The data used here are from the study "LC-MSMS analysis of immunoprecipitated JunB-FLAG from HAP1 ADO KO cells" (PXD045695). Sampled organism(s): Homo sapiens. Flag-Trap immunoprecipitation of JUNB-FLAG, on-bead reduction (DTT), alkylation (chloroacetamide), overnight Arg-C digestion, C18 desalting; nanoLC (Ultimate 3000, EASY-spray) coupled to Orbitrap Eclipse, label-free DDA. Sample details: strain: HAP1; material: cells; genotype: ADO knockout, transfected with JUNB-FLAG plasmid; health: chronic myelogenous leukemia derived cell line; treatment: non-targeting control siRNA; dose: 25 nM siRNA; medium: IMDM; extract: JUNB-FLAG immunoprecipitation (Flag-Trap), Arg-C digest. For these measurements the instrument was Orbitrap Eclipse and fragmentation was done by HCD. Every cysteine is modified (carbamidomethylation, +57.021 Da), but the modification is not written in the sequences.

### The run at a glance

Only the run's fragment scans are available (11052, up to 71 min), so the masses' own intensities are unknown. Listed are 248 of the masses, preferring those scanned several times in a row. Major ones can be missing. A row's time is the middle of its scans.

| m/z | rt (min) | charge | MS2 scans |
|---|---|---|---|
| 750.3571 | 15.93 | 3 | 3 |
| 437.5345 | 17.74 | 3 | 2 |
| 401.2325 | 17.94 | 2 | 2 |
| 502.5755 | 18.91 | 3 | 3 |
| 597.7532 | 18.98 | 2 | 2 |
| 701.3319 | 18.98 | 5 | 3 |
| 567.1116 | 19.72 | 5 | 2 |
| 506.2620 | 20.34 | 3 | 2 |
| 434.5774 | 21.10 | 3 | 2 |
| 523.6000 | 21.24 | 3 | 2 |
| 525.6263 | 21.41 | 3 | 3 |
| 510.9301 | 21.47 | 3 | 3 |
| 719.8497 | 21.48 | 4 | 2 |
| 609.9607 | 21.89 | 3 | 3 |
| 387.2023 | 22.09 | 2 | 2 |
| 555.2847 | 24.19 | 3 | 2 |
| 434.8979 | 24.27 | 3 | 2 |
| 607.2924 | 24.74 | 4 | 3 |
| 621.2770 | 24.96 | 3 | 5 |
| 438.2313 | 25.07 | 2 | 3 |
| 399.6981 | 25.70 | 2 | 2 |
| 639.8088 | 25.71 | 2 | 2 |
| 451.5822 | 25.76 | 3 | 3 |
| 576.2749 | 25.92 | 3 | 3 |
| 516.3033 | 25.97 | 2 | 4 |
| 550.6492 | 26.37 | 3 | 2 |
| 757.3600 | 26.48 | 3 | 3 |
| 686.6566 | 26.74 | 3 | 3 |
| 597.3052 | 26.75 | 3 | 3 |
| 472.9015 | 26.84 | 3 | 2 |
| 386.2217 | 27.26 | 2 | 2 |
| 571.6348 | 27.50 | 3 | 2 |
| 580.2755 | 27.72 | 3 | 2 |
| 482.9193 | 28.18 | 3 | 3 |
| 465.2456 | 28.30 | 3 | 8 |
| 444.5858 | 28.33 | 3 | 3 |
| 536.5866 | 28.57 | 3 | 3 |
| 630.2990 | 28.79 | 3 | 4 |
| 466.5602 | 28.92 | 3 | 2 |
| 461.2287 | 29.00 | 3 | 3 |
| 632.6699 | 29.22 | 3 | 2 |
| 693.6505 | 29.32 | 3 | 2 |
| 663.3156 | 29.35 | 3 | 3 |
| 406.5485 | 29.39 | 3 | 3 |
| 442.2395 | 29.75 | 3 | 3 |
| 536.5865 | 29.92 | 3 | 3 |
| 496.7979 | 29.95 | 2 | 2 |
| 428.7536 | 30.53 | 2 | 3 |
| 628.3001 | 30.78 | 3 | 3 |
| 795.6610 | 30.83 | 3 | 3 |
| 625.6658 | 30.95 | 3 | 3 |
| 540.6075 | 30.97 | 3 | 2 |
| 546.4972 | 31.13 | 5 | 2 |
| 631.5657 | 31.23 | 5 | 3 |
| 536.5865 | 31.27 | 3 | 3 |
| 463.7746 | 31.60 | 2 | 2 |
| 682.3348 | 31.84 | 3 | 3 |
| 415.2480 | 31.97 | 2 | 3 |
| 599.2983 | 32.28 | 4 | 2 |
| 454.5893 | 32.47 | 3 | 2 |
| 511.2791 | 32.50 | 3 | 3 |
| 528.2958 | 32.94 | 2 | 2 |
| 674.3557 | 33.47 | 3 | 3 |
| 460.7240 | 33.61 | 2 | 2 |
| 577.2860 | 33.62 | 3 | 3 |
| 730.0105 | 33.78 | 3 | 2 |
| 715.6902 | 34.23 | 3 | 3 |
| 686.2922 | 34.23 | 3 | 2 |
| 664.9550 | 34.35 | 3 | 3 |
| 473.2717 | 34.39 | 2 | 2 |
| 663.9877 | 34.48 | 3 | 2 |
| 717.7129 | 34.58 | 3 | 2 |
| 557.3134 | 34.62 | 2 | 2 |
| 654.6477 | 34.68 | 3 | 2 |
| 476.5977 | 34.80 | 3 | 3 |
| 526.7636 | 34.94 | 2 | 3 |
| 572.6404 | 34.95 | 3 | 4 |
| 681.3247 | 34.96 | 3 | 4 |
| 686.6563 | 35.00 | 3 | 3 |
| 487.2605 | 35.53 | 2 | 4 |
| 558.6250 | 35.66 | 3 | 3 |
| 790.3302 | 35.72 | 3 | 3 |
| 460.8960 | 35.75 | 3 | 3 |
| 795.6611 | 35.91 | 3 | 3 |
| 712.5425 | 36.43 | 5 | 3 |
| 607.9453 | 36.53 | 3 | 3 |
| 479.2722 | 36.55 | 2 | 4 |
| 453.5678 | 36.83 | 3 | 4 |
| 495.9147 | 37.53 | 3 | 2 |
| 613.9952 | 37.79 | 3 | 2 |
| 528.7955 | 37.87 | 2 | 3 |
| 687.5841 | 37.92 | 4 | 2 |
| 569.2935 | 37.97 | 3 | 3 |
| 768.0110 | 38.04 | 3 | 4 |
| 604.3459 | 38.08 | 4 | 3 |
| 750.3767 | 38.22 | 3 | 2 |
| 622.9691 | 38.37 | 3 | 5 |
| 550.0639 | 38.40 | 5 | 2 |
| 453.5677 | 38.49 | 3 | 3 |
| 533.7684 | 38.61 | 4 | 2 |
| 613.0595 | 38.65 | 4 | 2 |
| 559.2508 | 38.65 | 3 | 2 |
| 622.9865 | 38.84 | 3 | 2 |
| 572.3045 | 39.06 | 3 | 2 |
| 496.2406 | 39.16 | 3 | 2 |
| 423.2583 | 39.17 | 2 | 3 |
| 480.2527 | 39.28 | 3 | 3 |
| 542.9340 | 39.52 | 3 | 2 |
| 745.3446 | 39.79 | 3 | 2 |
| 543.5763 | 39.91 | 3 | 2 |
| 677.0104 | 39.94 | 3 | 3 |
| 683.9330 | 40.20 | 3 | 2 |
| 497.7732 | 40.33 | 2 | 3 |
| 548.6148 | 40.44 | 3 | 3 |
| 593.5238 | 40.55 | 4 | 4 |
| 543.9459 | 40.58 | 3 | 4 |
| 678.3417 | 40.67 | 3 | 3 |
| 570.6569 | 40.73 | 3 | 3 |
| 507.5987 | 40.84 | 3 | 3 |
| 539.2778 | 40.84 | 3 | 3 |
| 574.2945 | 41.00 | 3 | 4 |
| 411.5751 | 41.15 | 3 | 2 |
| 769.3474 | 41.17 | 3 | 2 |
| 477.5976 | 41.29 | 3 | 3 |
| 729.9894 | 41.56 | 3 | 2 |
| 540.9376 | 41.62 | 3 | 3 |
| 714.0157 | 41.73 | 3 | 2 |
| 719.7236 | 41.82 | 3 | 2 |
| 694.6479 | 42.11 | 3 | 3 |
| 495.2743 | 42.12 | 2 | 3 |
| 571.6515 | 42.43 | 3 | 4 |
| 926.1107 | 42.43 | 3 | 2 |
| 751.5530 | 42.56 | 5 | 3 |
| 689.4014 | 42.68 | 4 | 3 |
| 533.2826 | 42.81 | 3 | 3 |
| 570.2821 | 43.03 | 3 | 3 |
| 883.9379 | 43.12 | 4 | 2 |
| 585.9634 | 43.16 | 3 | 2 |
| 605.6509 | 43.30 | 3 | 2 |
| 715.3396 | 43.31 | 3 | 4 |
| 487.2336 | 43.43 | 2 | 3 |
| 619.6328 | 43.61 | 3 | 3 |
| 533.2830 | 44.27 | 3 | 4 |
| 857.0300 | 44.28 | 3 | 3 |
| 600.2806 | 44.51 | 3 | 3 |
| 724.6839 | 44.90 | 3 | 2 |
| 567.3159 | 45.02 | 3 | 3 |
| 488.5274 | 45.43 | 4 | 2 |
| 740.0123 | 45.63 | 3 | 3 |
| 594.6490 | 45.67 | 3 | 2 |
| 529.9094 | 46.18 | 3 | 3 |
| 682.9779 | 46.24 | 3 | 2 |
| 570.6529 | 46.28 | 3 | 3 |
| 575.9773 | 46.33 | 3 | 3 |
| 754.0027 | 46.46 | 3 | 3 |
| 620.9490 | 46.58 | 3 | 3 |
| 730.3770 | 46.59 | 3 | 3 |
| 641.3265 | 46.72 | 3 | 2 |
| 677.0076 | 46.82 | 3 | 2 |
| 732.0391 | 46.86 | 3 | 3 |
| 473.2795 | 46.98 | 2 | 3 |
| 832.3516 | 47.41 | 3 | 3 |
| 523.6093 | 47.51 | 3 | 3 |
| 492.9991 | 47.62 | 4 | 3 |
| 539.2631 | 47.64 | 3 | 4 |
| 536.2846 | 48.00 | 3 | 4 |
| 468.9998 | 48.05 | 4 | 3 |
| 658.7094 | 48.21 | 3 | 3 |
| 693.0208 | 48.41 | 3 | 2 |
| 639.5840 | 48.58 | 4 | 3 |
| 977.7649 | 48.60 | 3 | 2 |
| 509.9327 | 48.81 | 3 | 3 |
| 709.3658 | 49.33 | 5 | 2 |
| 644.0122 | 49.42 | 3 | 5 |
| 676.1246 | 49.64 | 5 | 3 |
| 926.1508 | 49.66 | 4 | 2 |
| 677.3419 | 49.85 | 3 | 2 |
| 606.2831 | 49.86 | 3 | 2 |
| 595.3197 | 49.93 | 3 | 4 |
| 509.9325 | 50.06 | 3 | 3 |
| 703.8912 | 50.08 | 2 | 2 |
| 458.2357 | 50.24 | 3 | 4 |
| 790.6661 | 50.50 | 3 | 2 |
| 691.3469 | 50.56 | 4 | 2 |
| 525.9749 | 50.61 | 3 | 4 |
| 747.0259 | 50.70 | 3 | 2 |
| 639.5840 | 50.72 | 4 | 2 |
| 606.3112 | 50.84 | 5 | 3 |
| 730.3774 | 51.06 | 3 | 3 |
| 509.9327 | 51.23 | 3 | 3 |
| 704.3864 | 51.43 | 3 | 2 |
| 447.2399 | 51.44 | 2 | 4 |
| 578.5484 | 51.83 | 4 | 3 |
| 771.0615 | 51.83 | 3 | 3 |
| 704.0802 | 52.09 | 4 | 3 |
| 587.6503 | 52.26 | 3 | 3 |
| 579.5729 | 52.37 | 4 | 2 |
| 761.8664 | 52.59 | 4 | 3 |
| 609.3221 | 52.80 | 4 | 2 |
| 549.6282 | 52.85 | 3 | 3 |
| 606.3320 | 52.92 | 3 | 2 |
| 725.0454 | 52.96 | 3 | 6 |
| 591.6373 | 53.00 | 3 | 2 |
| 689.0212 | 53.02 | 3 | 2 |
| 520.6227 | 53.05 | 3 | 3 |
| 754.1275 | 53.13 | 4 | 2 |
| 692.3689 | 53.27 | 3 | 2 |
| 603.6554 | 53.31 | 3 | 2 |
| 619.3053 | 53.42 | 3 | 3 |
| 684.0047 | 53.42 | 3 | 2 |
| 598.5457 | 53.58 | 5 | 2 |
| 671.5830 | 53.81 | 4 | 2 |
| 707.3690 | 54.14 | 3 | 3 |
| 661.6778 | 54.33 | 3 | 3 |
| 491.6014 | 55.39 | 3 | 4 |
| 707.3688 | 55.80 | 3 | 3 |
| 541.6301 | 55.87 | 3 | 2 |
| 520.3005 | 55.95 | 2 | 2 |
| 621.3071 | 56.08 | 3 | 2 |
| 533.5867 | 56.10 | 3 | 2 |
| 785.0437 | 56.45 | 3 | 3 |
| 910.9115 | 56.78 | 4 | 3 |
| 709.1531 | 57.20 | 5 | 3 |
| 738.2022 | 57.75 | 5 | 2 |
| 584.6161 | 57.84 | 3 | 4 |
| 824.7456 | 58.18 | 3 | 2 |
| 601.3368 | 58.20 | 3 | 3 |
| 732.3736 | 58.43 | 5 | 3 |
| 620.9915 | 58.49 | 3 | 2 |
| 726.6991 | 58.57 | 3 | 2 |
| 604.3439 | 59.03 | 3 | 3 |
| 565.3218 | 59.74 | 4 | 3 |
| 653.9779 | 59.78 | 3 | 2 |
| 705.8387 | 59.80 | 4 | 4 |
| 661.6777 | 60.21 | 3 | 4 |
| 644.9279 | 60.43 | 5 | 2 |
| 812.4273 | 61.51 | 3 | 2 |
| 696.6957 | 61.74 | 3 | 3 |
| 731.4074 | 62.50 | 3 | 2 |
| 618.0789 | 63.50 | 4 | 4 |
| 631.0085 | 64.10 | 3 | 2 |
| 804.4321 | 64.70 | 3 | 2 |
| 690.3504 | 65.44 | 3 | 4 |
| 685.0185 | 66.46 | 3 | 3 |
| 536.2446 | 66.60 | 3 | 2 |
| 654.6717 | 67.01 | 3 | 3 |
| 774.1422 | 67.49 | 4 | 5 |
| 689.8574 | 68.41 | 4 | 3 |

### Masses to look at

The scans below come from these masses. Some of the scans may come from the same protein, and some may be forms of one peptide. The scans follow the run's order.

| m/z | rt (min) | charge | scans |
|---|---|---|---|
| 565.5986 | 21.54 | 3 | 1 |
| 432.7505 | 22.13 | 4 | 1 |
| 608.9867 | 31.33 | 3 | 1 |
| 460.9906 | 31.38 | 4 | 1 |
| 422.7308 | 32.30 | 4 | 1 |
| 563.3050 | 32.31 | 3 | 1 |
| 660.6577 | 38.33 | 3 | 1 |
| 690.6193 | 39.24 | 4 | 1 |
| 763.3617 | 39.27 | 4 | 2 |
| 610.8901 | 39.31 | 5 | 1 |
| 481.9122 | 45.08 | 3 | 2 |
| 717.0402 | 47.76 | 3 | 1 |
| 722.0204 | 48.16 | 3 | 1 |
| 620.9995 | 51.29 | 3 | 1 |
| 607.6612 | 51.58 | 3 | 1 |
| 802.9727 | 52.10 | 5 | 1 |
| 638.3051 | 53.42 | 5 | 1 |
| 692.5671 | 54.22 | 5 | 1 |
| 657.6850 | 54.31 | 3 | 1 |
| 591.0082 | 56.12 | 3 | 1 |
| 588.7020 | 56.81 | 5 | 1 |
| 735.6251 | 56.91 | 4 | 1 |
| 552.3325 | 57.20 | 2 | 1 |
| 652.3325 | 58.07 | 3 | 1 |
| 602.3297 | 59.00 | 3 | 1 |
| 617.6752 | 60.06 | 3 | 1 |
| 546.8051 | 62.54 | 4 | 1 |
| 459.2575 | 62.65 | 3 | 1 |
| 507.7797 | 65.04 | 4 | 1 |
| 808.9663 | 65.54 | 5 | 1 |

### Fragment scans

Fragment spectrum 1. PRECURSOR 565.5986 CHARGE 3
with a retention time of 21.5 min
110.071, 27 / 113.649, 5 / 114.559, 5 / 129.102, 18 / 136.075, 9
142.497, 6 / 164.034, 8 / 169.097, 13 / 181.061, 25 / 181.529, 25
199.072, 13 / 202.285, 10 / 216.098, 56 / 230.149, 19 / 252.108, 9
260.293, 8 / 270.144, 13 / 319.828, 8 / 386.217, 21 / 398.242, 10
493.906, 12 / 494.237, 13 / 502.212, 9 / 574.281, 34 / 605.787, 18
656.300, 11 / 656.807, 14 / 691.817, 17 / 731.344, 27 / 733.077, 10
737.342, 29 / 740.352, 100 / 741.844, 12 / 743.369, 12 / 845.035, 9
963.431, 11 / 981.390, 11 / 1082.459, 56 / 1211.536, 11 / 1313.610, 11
Assigned peaks:
386.217 y4+
574.281 y6+
737.342 y7+
981.390 y9+
1082.459 y10+
605.787 y11++
656.300 y12++
691.817 y13++
740.352 y14++
493.906 y14+++
216.098 b2+
731.344 y14-H2O++
199.072 b2-NH3+
169.097 internal PA
230.149 internal TK
270.144 internal PAT
398.242 internal PATK
136.075 immonium Y
494.237 y14+++ 13C
656.807 y12++ 13C
What it could be:
1. SQPATKTEDYGMGPGR (secure, 99%)

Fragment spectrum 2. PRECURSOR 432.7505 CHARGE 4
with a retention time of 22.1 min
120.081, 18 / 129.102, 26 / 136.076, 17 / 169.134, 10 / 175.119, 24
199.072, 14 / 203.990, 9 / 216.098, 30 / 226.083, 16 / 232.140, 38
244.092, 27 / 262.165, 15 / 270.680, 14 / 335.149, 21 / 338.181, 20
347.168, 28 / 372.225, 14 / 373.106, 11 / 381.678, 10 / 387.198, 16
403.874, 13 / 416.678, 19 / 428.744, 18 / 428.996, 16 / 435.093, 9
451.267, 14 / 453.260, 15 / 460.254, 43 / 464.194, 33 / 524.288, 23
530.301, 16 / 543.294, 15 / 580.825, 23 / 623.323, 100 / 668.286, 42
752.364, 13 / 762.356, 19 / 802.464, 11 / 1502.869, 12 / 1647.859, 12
Assigned peaks:
175.119 y1+
338.181 y2+
451.267 y3+
802.464 y6+
530.301 y8++
580.825 y9++
129.102 b2++
372.225 b3+
136.076 immonium Y
What it could be:
1. KKDPVTKELTHIYR (secure, 99%)

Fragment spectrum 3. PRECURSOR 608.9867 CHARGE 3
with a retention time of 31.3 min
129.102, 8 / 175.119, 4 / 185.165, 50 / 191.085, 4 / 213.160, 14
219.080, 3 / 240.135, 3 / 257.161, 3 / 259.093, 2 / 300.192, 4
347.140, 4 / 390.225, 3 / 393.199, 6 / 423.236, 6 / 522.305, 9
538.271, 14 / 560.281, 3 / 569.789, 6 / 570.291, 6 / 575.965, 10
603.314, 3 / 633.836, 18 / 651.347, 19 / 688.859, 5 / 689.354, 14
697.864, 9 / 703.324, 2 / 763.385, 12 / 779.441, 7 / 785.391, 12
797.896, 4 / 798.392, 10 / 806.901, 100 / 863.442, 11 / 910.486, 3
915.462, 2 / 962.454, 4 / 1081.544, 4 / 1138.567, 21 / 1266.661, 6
Assigned peaks:
175.119 y1+
423.236 y3+
522.305 y4+
651.347 y5+
779.441 y6+
390.225 y6++
910.486 y7+
1081.544 y9+
1138.567 y10+
569.789 y10++
1266.661 y11+
633.836 y11++
697.864 y12++
763.385 y13++
806.901 y14++
538.271 y14+++
863.442 y15++
575.965 y15+++
213.160 b2+
300.192 b3+
688.859 y12-H2O++
689.354 y12-NH3++
797.896 y14-H2O++
798.392 y14-NH3++
185.165 a2+
603.314 precursor-NH3+++
191.085 internal SM-CO
219.080 internal SM
257.161 internal QK
347.140 internal SMQ
570.291 y10++ 13C
What it could be:
1. VISMQKGGNMKEVFTR (secure, 99%)

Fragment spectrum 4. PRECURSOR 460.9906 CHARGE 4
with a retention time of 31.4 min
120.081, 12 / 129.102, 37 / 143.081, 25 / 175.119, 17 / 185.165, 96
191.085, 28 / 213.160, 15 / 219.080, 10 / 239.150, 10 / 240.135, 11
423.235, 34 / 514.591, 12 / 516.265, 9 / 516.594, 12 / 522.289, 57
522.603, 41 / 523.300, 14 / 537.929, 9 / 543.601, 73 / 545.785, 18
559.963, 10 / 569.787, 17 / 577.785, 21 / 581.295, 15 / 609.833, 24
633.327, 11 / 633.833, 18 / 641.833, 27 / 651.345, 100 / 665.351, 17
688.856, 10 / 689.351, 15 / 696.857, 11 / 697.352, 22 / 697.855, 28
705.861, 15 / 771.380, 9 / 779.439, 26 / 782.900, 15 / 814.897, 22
Compared with scan 3, the neutral mass is about 16.00 Da heavier. Shared peaks include scan 3's b2+, y1+, y3+, y5+ and y6+. Shifted by that mass, divided by the ion's charge: scan 3's y10++ to 577.785, y11++ to 641.833, y12++ to 705.861, y13++ to 771.380, y14++ to 814.897.
Assigned peaks:
175.119 y1+
423.235 y3+
651.345 y5+
779.439 y6+
577.785 y10++
641.833 y11++
705.861 y12++
771.380 y13++
514.591 y13+++
814.897 y14++
543.601 y14+++
581.295 y15+++
213.160 b2+
522.603 b14+++
545.785 y10-CH4SO++
609.833 y11-CH4SO++
696.857 y12-H2O++
697.352 y12-NH3++
782.900 y14-CH4SO++
185.165 a2+
191.085 internal SM-CO
219.080 internal SM
120.081 immonium F
697.855 y12-NH3++ 13C
What it could be:
1. VISMQKGGNM[Oxidation]KEVFTR (uncertain, 60%)
2. VISM[Oxidation]QKGGNMKEVFTR (uncertain, 40%)

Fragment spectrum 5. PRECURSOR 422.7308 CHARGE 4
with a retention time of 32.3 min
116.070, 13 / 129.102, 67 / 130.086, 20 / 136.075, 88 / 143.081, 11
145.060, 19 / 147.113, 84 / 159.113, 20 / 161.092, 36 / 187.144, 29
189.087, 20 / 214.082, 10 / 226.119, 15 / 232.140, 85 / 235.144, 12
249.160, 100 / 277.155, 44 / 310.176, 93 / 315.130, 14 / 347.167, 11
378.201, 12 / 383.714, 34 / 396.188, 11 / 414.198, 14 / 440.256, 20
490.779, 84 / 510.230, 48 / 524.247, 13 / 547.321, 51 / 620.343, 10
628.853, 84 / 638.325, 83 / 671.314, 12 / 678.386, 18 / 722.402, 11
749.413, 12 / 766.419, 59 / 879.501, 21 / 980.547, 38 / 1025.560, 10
Assigned peaks:
232.140 y2+
347.167 y3+
510.230 y4+
638.325 y5+
766.419 y6+
383.714 y6++
879.501 y7+
440.256 y7++
980.547 y8+
490.779 y8++
547.321 y9++
628.853 y10++
678.386 y11++
189.087 b2+
620.343 y10-NH3++
315.130 b4-H2O+
414.198 b5-H2O+
161.092 a2+
145.060 internal SG
249.160 internal YI-CO
277.155 internal YI
378.201 internal YIT
136.075 immonium Y
What it could be:
1. TSGSVYITLKKYDGR (secure, 99%)

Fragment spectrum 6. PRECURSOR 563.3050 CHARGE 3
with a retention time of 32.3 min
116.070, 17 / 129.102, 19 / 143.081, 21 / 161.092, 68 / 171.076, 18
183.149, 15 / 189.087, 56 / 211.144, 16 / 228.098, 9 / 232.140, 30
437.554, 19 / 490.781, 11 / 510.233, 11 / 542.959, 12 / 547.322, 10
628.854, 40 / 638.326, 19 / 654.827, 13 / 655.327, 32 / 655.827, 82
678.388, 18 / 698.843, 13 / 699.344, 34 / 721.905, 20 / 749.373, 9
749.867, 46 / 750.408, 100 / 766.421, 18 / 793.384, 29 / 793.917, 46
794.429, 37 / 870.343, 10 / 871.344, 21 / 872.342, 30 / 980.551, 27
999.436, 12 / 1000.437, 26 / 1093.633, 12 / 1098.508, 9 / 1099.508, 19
Same neutral mass as scan 5, in a different charge state and at about the same time. Recurring here: scan 5's y4+, y5+, y6+, y8+, y8++, y9++, y10++ and y11++.
Assigned peaks:
232.140 y2+
510.233 y4+
638.326 y5+
766.421 y6+
980.551 y8+
490.781 y8++
1093.633 y9+
547.322 y9++
628.854 y10++
678.388 y11++
721.905 y12++
750.408 y13++
189.087 b2+
171.076 b2-H2O+
228.098 b3-H2O+
161.092 a2+
What it could be:
1. TSGSVYITLKKYDGR (secure, 99%)

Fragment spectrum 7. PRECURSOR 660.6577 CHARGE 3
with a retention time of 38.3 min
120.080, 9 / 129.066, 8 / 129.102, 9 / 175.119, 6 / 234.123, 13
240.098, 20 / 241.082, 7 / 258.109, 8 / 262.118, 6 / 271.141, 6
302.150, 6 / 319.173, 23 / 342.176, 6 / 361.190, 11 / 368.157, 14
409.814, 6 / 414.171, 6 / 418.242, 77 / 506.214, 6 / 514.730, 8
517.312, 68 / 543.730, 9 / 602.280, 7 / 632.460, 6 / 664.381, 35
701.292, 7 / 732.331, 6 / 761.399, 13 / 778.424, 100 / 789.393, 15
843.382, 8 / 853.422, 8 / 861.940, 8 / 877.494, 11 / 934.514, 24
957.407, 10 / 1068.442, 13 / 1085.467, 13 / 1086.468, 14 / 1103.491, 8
Assigned peaks:
175.119 y1+
319.173 y3+
418.242 y4+
517.312 y5+
664.381 y6+
778.424 y7+
877.494 y8+
934.514 y9+
861.940 y16++
258.109 b2+
732.331 b6+
1103.491 b10+
302.150 y3-NH3+
761.399 y7-NH3+
789.393 y15-NH3++
853.422 y16-NH3++
240.098 b2-H2O+
241.082 b2-NH3+
368.157 b3-H2O+
957.407 b8-H2O+
514.730 b9-H2O++
1085.467 b10-H2O+
1086.468 b10-NH3+
543.730 b10-NH3++
129.066 internal AG
234.123 internal NF-CO
262.118 internal NF
271.141 internal GVN
342.176 internal NAGV
361.190 internal VNF
120.080 immonium F
What it could be:
1. EQQSKMENAGVNFVVSGR (secure, 99%)

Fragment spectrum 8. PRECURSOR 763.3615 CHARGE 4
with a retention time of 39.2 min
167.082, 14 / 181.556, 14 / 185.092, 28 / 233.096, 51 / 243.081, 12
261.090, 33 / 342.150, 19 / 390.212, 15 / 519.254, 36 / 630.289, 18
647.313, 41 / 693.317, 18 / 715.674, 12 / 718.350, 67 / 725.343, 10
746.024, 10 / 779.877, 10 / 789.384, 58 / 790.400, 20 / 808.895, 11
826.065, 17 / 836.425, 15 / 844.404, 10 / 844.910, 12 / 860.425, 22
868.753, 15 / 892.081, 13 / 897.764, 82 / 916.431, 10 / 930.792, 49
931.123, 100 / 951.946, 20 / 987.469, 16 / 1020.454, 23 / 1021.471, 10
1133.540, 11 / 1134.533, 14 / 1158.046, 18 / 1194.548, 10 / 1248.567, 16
Assigned peaks:
390.212 y3+
519.254 y4+
647.313 y5+
718.350 y6+
789.384 y7+
860.425 y8+
1020.454 y9+
1133.540 y10+
1248.567 y11+
693.317 y12++
826.065 y20+++
868.753 y21+++
897.764 y22+++
930.792 y23+++
261.090 b2+
630.289 y5-NH3+
243.081 b2-H2O+
342.150 b3-H2O+
1158.046 b19-H2O++
233.096 a2+
931.123 y23+++ 13C
What it could be:
1. EMVSQLQRECYLKHDLCAAAQENTR (secure, 99%)

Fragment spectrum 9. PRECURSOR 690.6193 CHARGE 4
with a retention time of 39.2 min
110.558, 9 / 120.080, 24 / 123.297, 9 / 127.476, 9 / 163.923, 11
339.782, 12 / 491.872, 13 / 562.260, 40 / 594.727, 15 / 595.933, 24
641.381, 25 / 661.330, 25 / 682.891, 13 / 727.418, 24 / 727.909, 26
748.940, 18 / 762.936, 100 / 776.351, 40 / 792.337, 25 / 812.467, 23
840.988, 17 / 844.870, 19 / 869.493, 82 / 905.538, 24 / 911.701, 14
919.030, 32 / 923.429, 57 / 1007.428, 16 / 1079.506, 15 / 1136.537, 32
Assigned peaks:
562.260 y5+
661.330 y6+
776.351 y7+
923.429 y8+
1079.506 y10+
1136.537 y11+
641.381 b12++
727.418 b14++
762.936 b15++
812.467 b16++
840.988 b17++
869.493 b18++
919.030 b19++
682.891 b13-H2O++
120.080 immonium F
What it could be:
1. LRLQKRGTGGVDTAAVGGVFDVSNADR (probable, 90%)

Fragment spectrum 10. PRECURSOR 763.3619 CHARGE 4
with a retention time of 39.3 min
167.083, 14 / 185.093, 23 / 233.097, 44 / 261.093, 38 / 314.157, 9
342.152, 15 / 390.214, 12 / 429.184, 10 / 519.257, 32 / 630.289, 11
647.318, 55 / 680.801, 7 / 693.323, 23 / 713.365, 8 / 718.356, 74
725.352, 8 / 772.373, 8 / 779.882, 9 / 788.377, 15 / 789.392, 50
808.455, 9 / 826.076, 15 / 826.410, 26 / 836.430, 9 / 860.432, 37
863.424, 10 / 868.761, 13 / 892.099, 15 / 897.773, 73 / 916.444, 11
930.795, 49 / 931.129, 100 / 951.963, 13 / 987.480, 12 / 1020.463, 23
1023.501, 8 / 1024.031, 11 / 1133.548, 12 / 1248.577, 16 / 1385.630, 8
Same precursor as scan 8 and at about the same time. Shared peaks include scan 8's y9+, y10+, y11+, y12++, y20+++, y21+++, y22+++ and y23+++.
Assigned peaks:
390.214 y3+
519.257 y4+
647.318 y5+
718.356 y6+
789.392 y7+
860.432 y8+
1020.463 y9+
1133.548 y10+
1248.577 y11+
1385.630 y12+
693.323 y12++
788.377 y19+++
826.076 y20+++
868.761 y21+++
897.773 y22+++
930.795 y23+++
261.093 b2+
630.289 y5-NH3+
772.373 y7-NH3+
342.152 b3-H2O+
429.184 b4-H2O+
233.097 a2+
826.410 y20+++ 13C
931.129 y23+++ 13C
What it could be:
1. EMVSQLQRECYLKHDLCAAAQENTR (secure, 99%)

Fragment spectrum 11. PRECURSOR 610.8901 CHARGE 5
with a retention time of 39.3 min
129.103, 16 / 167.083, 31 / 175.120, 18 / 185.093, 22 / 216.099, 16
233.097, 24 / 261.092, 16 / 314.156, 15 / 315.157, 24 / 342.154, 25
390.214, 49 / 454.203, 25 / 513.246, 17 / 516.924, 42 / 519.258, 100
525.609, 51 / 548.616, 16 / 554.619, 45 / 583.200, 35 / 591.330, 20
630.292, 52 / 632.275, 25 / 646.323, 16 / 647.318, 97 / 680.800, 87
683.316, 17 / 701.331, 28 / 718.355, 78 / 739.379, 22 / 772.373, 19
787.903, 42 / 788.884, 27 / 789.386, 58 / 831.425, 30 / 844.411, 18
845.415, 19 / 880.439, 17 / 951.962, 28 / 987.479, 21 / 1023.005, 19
The same neutral mass as scan 8, at another charge and at about the same time. The peaks in common include scan 8's b2+, y3+, y4+, y5+, y6+ and y7+.
Assigned peaks:
175.120 y1+
390.214 y3+
519.258 y4+
647.318 y5+
718.355 y6+
789.386 y7+
261.092 b2+
630.292 y5-NH3+
315.157 y5-H2O++
701.331 y6-NH3+
772.373 y7-NH3+
342.154 b3-H2O+
233.097 a2+
216.099 internal SQ
What it could be:
1. EMVSQLQRECYLKHDLCAAAQENTR (probable, 90%)

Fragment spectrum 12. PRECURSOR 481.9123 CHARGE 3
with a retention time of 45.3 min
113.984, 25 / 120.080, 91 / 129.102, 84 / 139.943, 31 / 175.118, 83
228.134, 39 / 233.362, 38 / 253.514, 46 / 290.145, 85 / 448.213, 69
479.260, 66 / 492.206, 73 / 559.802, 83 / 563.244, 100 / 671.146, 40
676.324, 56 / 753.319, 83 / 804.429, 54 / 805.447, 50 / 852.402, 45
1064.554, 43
Assigned peaks:
175.118 y1+
290.145 y2+
492.206 y4+
753.319 y7+
852.402 y8+
479.260 b4+
805.447 b8+
120.080 immonium F
What it could be:
1. LEVHLVGGFSDDR (secure, 99%)

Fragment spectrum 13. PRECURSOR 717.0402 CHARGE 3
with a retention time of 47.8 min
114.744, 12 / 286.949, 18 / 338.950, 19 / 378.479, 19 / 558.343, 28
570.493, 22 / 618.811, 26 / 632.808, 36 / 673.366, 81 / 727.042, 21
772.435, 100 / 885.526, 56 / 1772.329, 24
Assigned peaks:
558.343 y5+
673.366 y6+
772.435 y7+
885.526 y8+
632.808 b12++
What it could be:
1. KAMKGFGTDEQAIVDVVANR (uncertain, 60%)
2. something else (uncertain, 40%)

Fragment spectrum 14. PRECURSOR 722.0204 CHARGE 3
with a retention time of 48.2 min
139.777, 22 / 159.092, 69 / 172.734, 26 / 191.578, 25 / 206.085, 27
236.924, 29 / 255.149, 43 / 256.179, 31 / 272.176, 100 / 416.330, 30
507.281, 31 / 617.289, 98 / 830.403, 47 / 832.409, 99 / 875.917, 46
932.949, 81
Assigned peaks:
617.289 y5+
830.403 y7+
832.409 y14++
875.917 y15++
932.949 y16++
272.176 a2+
159.092 immonium W
What it could be:
1. WLNSPNTYMKVNVPEESR (probable, 90%)

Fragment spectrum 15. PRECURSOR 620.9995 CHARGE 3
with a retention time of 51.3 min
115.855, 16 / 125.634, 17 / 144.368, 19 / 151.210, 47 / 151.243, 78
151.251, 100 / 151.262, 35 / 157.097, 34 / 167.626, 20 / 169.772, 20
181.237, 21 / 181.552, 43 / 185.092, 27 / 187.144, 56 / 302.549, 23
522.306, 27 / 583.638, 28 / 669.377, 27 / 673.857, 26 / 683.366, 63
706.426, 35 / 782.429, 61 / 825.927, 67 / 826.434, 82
Assigned peaks:
522.306 y4+
669.377 y5+
683.366 y11++
825.927 y14++
826.434 y14++ 13C
What it could be:
1. LPSPTPENKDLFFVTR (probable, 90%)

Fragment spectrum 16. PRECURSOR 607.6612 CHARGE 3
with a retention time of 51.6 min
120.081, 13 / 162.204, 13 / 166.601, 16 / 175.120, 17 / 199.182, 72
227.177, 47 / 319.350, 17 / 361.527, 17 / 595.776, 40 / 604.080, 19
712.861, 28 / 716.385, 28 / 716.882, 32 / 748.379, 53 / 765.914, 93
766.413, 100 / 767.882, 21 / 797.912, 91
Assigned peaks:
175.120 y1+
712.861 y12++
748.379 y13++
797.912 y14++
227.177 b2+
765.914 y14-CH4SO++
199.182 a2+
120.081 immonium F
766.413 y14-CH4SO++ 13C
What it could be:
1. ILVATNLFGRGM[Oxidation]DIER (probable, 90%)

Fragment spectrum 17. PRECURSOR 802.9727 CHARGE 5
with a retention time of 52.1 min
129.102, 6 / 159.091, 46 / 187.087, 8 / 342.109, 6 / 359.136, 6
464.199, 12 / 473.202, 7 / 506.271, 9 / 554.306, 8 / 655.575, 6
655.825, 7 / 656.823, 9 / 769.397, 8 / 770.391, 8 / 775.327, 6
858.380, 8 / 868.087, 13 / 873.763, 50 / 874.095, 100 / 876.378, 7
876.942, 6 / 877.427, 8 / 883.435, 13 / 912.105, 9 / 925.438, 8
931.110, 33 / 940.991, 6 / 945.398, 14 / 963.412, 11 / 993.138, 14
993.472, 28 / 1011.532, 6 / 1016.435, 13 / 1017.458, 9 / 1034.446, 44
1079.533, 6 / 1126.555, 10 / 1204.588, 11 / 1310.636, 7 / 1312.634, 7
Assigned peaks:
554.306 y6+
769.397 y8+
883.435 y9+
1011.532 y10+
506.271 y10++
1126.555 y11+
1312.634 y12+
656.823 y12++
770.391 y14++
876.942 y16++
940.991 y17++
1079.533 y19++
1204.588 y21++
873.763 y23+++
912.105 y24+++
931.110 y25+++
993.138 y26+++
775.327 b7+
876.378 b8+
963.412 b9+
1034.446 b10+
945.398 b9-H2O+
473.202 b9-H2O++
1016.435 b10-H2O+
359.136 internal WGD
159.091 immonium W
874.095 y23+++ 13C
993.472 y26+++ 13C
What it could be:
1. KMDIDDGTSAWGDPNSYNYKNVNLWDKNSQGGPAPR (secure, 99%)

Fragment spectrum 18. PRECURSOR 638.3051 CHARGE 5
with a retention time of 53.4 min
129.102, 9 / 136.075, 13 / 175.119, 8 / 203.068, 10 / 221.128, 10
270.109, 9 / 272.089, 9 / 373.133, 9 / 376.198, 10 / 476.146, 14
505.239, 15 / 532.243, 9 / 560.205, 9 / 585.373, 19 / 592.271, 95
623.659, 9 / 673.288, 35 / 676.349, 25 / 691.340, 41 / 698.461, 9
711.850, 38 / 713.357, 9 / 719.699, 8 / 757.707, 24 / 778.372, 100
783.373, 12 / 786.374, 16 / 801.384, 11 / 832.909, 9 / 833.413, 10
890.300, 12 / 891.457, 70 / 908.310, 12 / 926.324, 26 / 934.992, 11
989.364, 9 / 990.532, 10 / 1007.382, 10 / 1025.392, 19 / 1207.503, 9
Assigned peaks:
175.119 y1+
585.373 y5+
698.461 y6+
891.457 y15++
934.992 y16++
623.659 y16+++
676.349 y18+++
757.707 y20+++
801.384 y21+++
673.288 b6+
786.374 b7+
560.205 internal PDSEM
What it could be:
1. IPDSEMLMDEGTSDEKGHMEEKLSLLPR (probable, 90%)

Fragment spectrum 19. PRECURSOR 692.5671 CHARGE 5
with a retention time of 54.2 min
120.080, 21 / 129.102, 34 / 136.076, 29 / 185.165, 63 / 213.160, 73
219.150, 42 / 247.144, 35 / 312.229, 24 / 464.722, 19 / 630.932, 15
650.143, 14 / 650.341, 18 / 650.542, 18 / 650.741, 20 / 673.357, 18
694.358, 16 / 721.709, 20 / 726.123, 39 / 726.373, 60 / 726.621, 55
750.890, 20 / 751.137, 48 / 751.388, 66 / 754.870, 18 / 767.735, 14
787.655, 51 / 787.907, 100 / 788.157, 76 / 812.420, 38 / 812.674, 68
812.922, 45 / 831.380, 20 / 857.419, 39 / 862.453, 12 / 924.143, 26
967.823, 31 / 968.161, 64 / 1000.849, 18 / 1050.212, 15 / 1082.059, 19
Assigned peaks: no assignments
What it could be: not identified

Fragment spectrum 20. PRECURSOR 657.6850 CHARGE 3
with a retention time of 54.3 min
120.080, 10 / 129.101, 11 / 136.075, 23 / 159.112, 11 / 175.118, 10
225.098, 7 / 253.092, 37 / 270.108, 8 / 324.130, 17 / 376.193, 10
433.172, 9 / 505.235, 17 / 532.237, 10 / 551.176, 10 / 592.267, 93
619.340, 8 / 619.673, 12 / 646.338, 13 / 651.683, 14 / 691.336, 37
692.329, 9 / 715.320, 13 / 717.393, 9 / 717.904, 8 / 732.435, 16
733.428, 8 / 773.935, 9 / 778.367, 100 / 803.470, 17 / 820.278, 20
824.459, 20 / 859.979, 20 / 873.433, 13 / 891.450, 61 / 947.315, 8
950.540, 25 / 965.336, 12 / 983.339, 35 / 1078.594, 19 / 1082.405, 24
Assigned peaks:
175.118 y1+
732.435 y6+
803.470 y7+
950.540 y8+
1078.594 y9+
717.393 y13++
773.935 y14++
824.459 y15++
859.979 y16++
619.340 y17+++
253.092 b2+
324.130 b3+
225.098 a2+
651.683 precursor-H2O+++
120.080 immonium F
619.673 y17+++ 13C
What it could be:
1. DHATLNGALQFATKQLSR (secure, 99%)
Likely interfering peptide: DSSTCPGDYVLSVSENSR (3+), giving y3+ 376.193, y4+ 505.235, b5+ 551.176, y5+ 592.267, y6+ 691.336, y7+ 778.367, b8+ 820.278, y8+ 891.450, b9+ 983.339, b10+ 1082.405

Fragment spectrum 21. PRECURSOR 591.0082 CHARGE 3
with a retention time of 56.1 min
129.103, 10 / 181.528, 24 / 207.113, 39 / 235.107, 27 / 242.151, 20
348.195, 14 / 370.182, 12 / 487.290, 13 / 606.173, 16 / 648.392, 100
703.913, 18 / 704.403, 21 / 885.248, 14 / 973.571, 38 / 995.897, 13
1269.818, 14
Assigned peaks:
973.571 y9+
487.290 y9++
648.392 y12++
235.107 b2+
348.195 b3+
703.913 y13-NH3++
207.113 a2+
242.151 internal LQ
What it could be:
1. SFLQPPKPLSSLSTLR (probable, 90%)

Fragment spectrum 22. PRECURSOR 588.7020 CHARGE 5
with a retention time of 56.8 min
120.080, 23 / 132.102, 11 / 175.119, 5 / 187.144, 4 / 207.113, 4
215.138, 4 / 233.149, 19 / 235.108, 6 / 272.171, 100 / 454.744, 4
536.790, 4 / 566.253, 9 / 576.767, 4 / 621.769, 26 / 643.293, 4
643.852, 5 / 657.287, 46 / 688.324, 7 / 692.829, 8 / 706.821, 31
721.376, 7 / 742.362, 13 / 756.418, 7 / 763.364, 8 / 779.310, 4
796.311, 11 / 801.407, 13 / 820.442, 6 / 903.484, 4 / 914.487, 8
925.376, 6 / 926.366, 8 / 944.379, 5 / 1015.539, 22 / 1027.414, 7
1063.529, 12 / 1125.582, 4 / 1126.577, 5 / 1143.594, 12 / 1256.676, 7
Assigned peaks:
175.119 y1+
272.171 y2+
536.790 y9++
643.852 y11++
742.362 b6+
621.769 b10++
657.287 b11++
706.821 b12++
763.364 b13++
187.144 internal TL-CO
215.138 internal TL
What it could be:
1. SYRPTHPDCQAVLQTLLSRTDLDPR (probable, 90%)

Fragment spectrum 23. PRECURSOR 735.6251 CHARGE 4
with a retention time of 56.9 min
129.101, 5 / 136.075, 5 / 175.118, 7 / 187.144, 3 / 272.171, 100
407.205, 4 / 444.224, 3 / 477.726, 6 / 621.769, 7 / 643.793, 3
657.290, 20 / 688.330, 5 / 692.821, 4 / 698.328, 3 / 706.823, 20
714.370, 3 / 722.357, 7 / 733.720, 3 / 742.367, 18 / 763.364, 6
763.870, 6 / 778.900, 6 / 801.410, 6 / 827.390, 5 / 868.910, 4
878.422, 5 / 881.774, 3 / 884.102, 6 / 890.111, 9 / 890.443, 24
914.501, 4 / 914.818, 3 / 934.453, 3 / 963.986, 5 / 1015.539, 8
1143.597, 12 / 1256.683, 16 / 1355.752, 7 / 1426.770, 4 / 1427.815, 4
The same neutral mass as scan 22, in a different charge state and at about the same time. Recurring here: that scan's b6+, b10++, b11++, b12++, b13++, y1+ and y2+.
Assigned peaks:
175.118 y1+
272.171 y2+
407.205 b3+
742.367 b6+
477.726 b8++
621.769 b10++
657.290 b11++
706.823 b12++
763.364 b13++
827.390 b14++
934.453 b16++
890.111 b23+++
868.910 b15-H2O++
714.370 a6+
136.075 immonium Y
763.870 b13++ 13C
890.443 b23+++ 13C
What it could be:
1. SYRPTHPDCQAVLQTLLSRTDLDPR (probable, 90%)

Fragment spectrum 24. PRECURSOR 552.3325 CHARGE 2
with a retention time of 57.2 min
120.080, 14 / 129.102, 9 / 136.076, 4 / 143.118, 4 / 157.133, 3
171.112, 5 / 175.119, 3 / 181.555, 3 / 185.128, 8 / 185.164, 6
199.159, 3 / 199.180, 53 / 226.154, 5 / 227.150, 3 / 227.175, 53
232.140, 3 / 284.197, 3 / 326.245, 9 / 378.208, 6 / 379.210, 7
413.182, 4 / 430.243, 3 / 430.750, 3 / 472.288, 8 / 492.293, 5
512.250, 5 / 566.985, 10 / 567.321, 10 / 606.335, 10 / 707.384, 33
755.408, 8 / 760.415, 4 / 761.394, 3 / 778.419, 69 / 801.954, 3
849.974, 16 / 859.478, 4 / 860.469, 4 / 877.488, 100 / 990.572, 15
Assigned peaks:
175.119 y1+
232.140 y2+
379.210 y3+
492.293 y4+
606.335 y5+
707.384 y6+
778.419 y7+
877.488 y8+
990.572 y9+
227.175 b2+
326.245 b3+
760.415 y7-H2O+
761.394 y7-NH3+
859.478 y8-H2O+
860.469 y8-NH3+
430.243 y8-H2O++
199.180 a2+
143.118 internal VA-CO
171.112 internal VA
284.197 internal LVA
120.080 immonium F
What it could be:
1. ILVATNLFGR (secure, 99%)

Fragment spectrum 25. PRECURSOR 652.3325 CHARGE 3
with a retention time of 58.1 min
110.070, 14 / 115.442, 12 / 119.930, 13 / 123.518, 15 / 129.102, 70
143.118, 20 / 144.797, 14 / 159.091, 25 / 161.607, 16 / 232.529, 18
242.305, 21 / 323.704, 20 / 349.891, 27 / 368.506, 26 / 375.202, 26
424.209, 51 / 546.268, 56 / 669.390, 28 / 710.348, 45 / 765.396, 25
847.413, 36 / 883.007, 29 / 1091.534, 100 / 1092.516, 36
Assigned peaks:
710.348 y6+
847.413 y7+
424.209 y7++
1091.534 y9+
546.268 y9++
765.396 b6+
375.202 internal VQF
110.070 immonium H
What it could be:
1. DFKVQFVPFHSDLGYR (probable, 90%)

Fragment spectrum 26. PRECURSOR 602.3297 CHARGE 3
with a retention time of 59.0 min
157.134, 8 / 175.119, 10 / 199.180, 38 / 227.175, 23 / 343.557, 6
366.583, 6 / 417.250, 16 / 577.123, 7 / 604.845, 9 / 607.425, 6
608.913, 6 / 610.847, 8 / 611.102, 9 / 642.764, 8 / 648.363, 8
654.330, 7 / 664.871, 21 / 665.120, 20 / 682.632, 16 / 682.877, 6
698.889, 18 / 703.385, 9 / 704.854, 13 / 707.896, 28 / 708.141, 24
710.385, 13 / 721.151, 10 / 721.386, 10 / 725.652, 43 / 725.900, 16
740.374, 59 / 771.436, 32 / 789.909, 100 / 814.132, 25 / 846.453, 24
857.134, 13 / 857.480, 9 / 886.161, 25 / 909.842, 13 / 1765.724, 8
Relative to scan 16, this peptide measures about 15.99 Da lighter. Shared peaks include scan 16's b2+ and y1+. Moved by the same mass, divided by the ion's charge: scan 16's y12++ to 704.854, y13++ to 740.374, y14++ to 789.909.
Assigned peaks:
175.119 y1+
417.250 y3+
654.330 y11++
704.854 y12++
740.374 y13++
789.909 y14++
846.453 y15++
227.175 b2+
199.180 a2+
What it could be:
1. ILVATNLFGRGMDIER (probable, 90%)

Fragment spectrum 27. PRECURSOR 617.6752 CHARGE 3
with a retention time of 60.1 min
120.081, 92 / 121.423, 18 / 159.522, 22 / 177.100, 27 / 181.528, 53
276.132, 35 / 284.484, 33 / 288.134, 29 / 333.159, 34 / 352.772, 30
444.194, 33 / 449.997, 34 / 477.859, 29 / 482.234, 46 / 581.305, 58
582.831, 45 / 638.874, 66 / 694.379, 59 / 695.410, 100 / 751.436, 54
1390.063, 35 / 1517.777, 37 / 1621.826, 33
Assigned peaks:
482.234 y4+
581.305 y5+
694.379 y6+
638.874 y11++
695.410 y12++
444.194 b4-H2O+
276.132 internal FQ
120.081 immonium F
What it could be:
1. EGFQLLLNNKLVYGSR (probable, 90%)

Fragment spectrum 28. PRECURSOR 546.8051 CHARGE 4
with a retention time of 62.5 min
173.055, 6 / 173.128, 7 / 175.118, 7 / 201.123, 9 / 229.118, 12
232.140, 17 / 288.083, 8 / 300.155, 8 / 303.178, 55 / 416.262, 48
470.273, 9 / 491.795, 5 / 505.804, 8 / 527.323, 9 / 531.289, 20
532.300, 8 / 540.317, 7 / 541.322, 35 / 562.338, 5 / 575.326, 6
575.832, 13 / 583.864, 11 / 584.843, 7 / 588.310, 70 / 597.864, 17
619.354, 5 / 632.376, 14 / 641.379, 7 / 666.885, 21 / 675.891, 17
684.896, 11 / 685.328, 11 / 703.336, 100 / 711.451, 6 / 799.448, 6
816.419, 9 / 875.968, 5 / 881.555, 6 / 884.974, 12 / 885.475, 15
Assigned peaks:
175.118 y1+
232.140 y2+
303.178 y3+
416.262 y4+
531.289 y5+
588.310 y6+
703.336 y7+
816.419 y8+
470.273 b4+
711.451 b6+
881.555 b8+
505.804 b9++
541.322 b10++
597.864 b11++
641.379 b12++
684.896 b13++
884.974 b17++
685.328 y7-H2O+
632.376 b12-H2O++
675.891 b13-H2O++
875.968 b17-H2O++
173.055 internal DG
173.128 internal LS-CO
201.123 internal LS
229.118 internal VE
288.083 internal DGD
300.155 internal AVE
885.475 b17++ 13C
What it could be:
1. RAIEKLAVEALSSLDGDLAGR (secure, 99%)

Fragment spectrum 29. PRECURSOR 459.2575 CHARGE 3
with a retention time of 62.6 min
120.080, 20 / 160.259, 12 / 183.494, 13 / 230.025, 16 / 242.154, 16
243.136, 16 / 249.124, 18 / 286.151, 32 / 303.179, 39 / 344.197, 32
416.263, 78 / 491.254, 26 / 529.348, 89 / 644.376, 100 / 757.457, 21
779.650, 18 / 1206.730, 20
Assigned peaks:
303.179 y2+
416.263 y3+
529.348 y4+
644.376 y5+
757.457 y6+
249.124 b2+
491.254 b4+
286.151 y2-NH3+
344.197 b3-H2O+
243.136 internal IE
120.080 immonium F
What it could be:
1. FTIEQIDLLQR (secure, 99%)

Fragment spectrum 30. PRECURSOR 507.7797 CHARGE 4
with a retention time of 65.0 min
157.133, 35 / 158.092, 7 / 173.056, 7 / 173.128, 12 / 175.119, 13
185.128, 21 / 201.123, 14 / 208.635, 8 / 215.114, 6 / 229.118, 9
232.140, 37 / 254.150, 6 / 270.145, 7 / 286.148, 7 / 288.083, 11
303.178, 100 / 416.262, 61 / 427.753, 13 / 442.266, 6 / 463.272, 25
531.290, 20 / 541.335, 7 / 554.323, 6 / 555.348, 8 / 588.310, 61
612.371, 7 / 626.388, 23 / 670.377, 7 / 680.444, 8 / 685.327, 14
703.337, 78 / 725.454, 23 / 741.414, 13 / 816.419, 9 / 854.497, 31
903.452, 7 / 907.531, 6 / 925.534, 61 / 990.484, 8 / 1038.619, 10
Relative to scan 28, this peptide measures about 156.10 Da lighter. The peaks in common include that scan's y1+, y2+, y3+, y4+, y5+, y6+, y7+ and y8+. Shifted by that mass, divided by the ion's charge: that scan's b6+ to 555.348 (b5+ here), b8+ to 725.454 (b7+ here), b9++ to 427.753 (b8++ here), b10++ to 463.272 (b9++ here).
Assigned peaks:
175.119 y1+
232.140 y2+
303.178 y3+
416.262 y4+
208.635 y4++
531.290 y5+
588.310 y6+
703.337 y7+
816.419 y8+
903.452 y9+
990.484 y10+
185.128 b2+
442.266 b4+
555.348 b5+
626.388 b6+
725.454 b7+
854.497 b8+
427.753 b8++
925.534 b9+
463.272 b9++
1038.619 b10+
158.092 y1-NH3+
215.114 y2-NH3+
286.148 y3-NH3+
685.327 y7-H2O+
907.531 b9-H2O+
554.323 b11-H2O++
157.133 a2+
173.056 internal DG
173.128 internal LS-CO
201.123 internal LS
229.118 internal VE
288.083 internal DGD
What it could be:
1. AIEKLAVEALSSLDGDLAGR (secure, 99%)

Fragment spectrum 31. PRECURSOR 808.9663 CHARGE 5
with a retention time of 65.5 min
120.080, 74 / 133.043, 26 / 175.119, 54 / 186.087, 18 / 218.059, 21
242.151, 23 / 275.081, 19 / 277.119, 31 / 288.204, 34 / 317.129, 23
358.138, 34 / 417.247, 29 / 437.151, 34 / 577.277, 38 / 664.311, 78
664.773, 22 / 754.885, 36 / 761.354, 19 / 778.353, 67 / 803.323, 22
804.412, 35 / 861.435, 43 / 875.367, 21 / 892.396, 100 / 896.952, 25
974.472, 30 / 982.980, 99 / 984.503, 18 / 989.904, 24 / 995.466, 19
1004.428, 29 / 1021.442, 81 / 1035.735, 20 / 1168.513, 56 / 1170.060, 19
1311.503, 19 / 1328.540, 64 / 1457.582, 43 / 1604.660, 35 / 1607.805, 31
Assigned peaks:
175.119 y1+
288.204 y2+
417.247 y3+
577.277 y4+
664.311 y5+
778.353 y6+
892.396 y7+
1021.442 y8+
1168.513 y9+
1328.540 y10+
664.773 y10++
1457.582 y11+
1604.660 y12+
754.885 b13++
1607.805 b14+
804.412 b14++
861.435 b15++
896.952 b16++
982.980 b18++
875.367 y7-NH3+
1311.503 y10-NH3+
974.472 b18-NH3++
186.087 internal NA
218.059 internal GC
242.151 internal LQ
275.081 internal GCG
277.119 internal FE
317.129 internal VGC
358.138 internal ENN
437.151 internal FEC
120.080 immonium F
133.043 immonium C(cam)
What it could be:
1. LSLQNTAEIQHCLVNAGDVGCGVFECFENNSCEIR (secure, 99%)

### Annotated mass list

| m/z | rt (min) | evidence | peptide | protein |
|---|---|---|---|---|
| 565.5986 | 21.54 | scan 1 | SQPATKTEDYGMGPGR | MED12 |
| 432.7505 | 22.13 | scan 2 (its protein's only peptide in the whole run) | KKDPVTKELTHIYR | OSBP (rests on one peptide) |
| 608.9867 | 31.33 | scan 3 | VISMQKGGNMKEVFTR | CKB |
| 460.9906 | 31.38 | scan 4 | VISMQKGGNM[Oxidation]KEVFTR (site uncertain) | CKB |
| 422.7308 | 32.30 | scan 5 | TSGSVYITLKKYDGR | SRP14 |
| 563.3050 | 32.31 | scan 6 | TSGSVYITLKKYDGR | SRP14 |
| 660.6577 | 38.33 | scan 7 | EQQSKMENAGVNFVVSGR | TNRC6B |
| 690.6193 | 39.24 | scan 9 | LRLQKRGTGGVDTAAVGGVFDVSNADR | CKB |
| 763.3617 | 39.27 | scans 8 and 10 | EMVSQLQRECYLKHDLCAAAQENTR | STC2 |
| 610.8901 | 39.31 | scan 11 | EMVSQLQRECYLKHDLCAAAQENTR | STC2 |
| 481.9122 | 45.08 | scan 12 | LEVHLVGGFSDDR | NTAN1 |
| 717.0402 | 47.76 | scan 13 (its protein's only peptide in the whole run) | KAMKGFGTDEQAIVDVVANR (uncertain) | ANXA7, if the peptide is right (rests on one peptide) |
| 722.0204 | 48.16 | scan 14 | WLNSPNTYMKVNVPEESR | ADD3 |
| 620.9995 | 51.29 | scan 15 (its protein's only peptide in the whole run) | LPSPTPENKDLFFVTR | DAB2IP (rests on one peptide) |
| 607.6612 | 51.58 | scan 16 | ILVATNLFGRGM[Oxidation]DIER | DDX39A (or a close relative) |
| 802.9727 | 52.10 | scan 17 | KMDIDDGTSAWGDPNSYNYKNVNLWDKNSQGGPAPR | TNRC6B |
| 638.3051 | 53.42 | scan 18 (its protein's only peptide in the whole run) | IPDSEMLMDEGTSDEKGHMEEKLSLLPR | FAM169A (rests on one peptide) |
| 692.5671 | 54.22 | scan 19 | no label | - |
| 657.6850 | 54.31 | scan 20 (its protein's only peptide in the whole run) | DHATLNGALQFATKQLSR | DCAF16 (rests on one peptide) |
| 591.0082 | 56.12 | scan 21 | SFLQPPKPLSSLSTLR | SLAIN1 |
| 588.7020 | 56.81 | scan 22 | SYRPTHPDCQAVLQTLLSRTDLDPR | TNRC6B |
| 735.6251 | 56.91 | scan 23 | SYRPTHPDCQAVLQTLLSRTDLDPR | TNRC6B |
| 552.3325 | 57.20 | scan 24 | ILVATNLFGR | DDX39A (or a close relative) |
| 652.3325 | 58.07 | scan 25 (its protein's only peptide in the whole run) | DFKVQFVPFHSDLGYR | ABHD12 (rests on one peptide) |
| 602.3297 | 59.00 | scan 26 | ILVATNLFGRGMDIER | DDX39A (or a close relative) |
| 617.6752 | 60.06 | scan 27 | EGFQLLLNNKLVYGSR | RMDN3 |
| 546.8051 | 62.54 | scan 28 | RAIEKLAVEALSSLDGDLAGR | CKB |
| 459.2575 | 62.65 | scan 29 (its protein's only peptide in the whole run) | FTIEQIDLLQR | HMBOX1 (rests on one peptide) |
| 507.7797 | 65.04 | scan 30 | AIEKLAVEALSSLDGDLAGR | CKB |
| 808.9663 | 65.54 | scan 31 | LSLQNTAEIQHCLVNAGDVGCGVFECFENNSCEIR | STC2 |

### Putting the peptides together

- Scans 3, 4, 9, 28 and 30: 4 peptides of Creatine kinase B-type (CKB, P12277). These scans cover residues 152-172, 237-252 and 315-341 of its 381 residues.
- Scans 7, 17, 22 and 23: 3 peptides of Trinucleotide repeat-containing gene 6B protein (TNRC6B, Q9UPQ9). These scans cover residues 345-362, 592-616 and 886-921 of its 1833 residues.
- Scans 8, 10, 11 and 31: 2 peptides of Stanniocalcin-2 (STC2, O76061). These scans cover residues 45-79 and 130-154 of its 302 residues.
- Scans 16, 24 and 26: 2 peptides of ATP-dependent RNA helicase DDX39A (DDX39A, O00148). These scans cover residues 339-354 of its 427 residues. Each could also come from a close relative.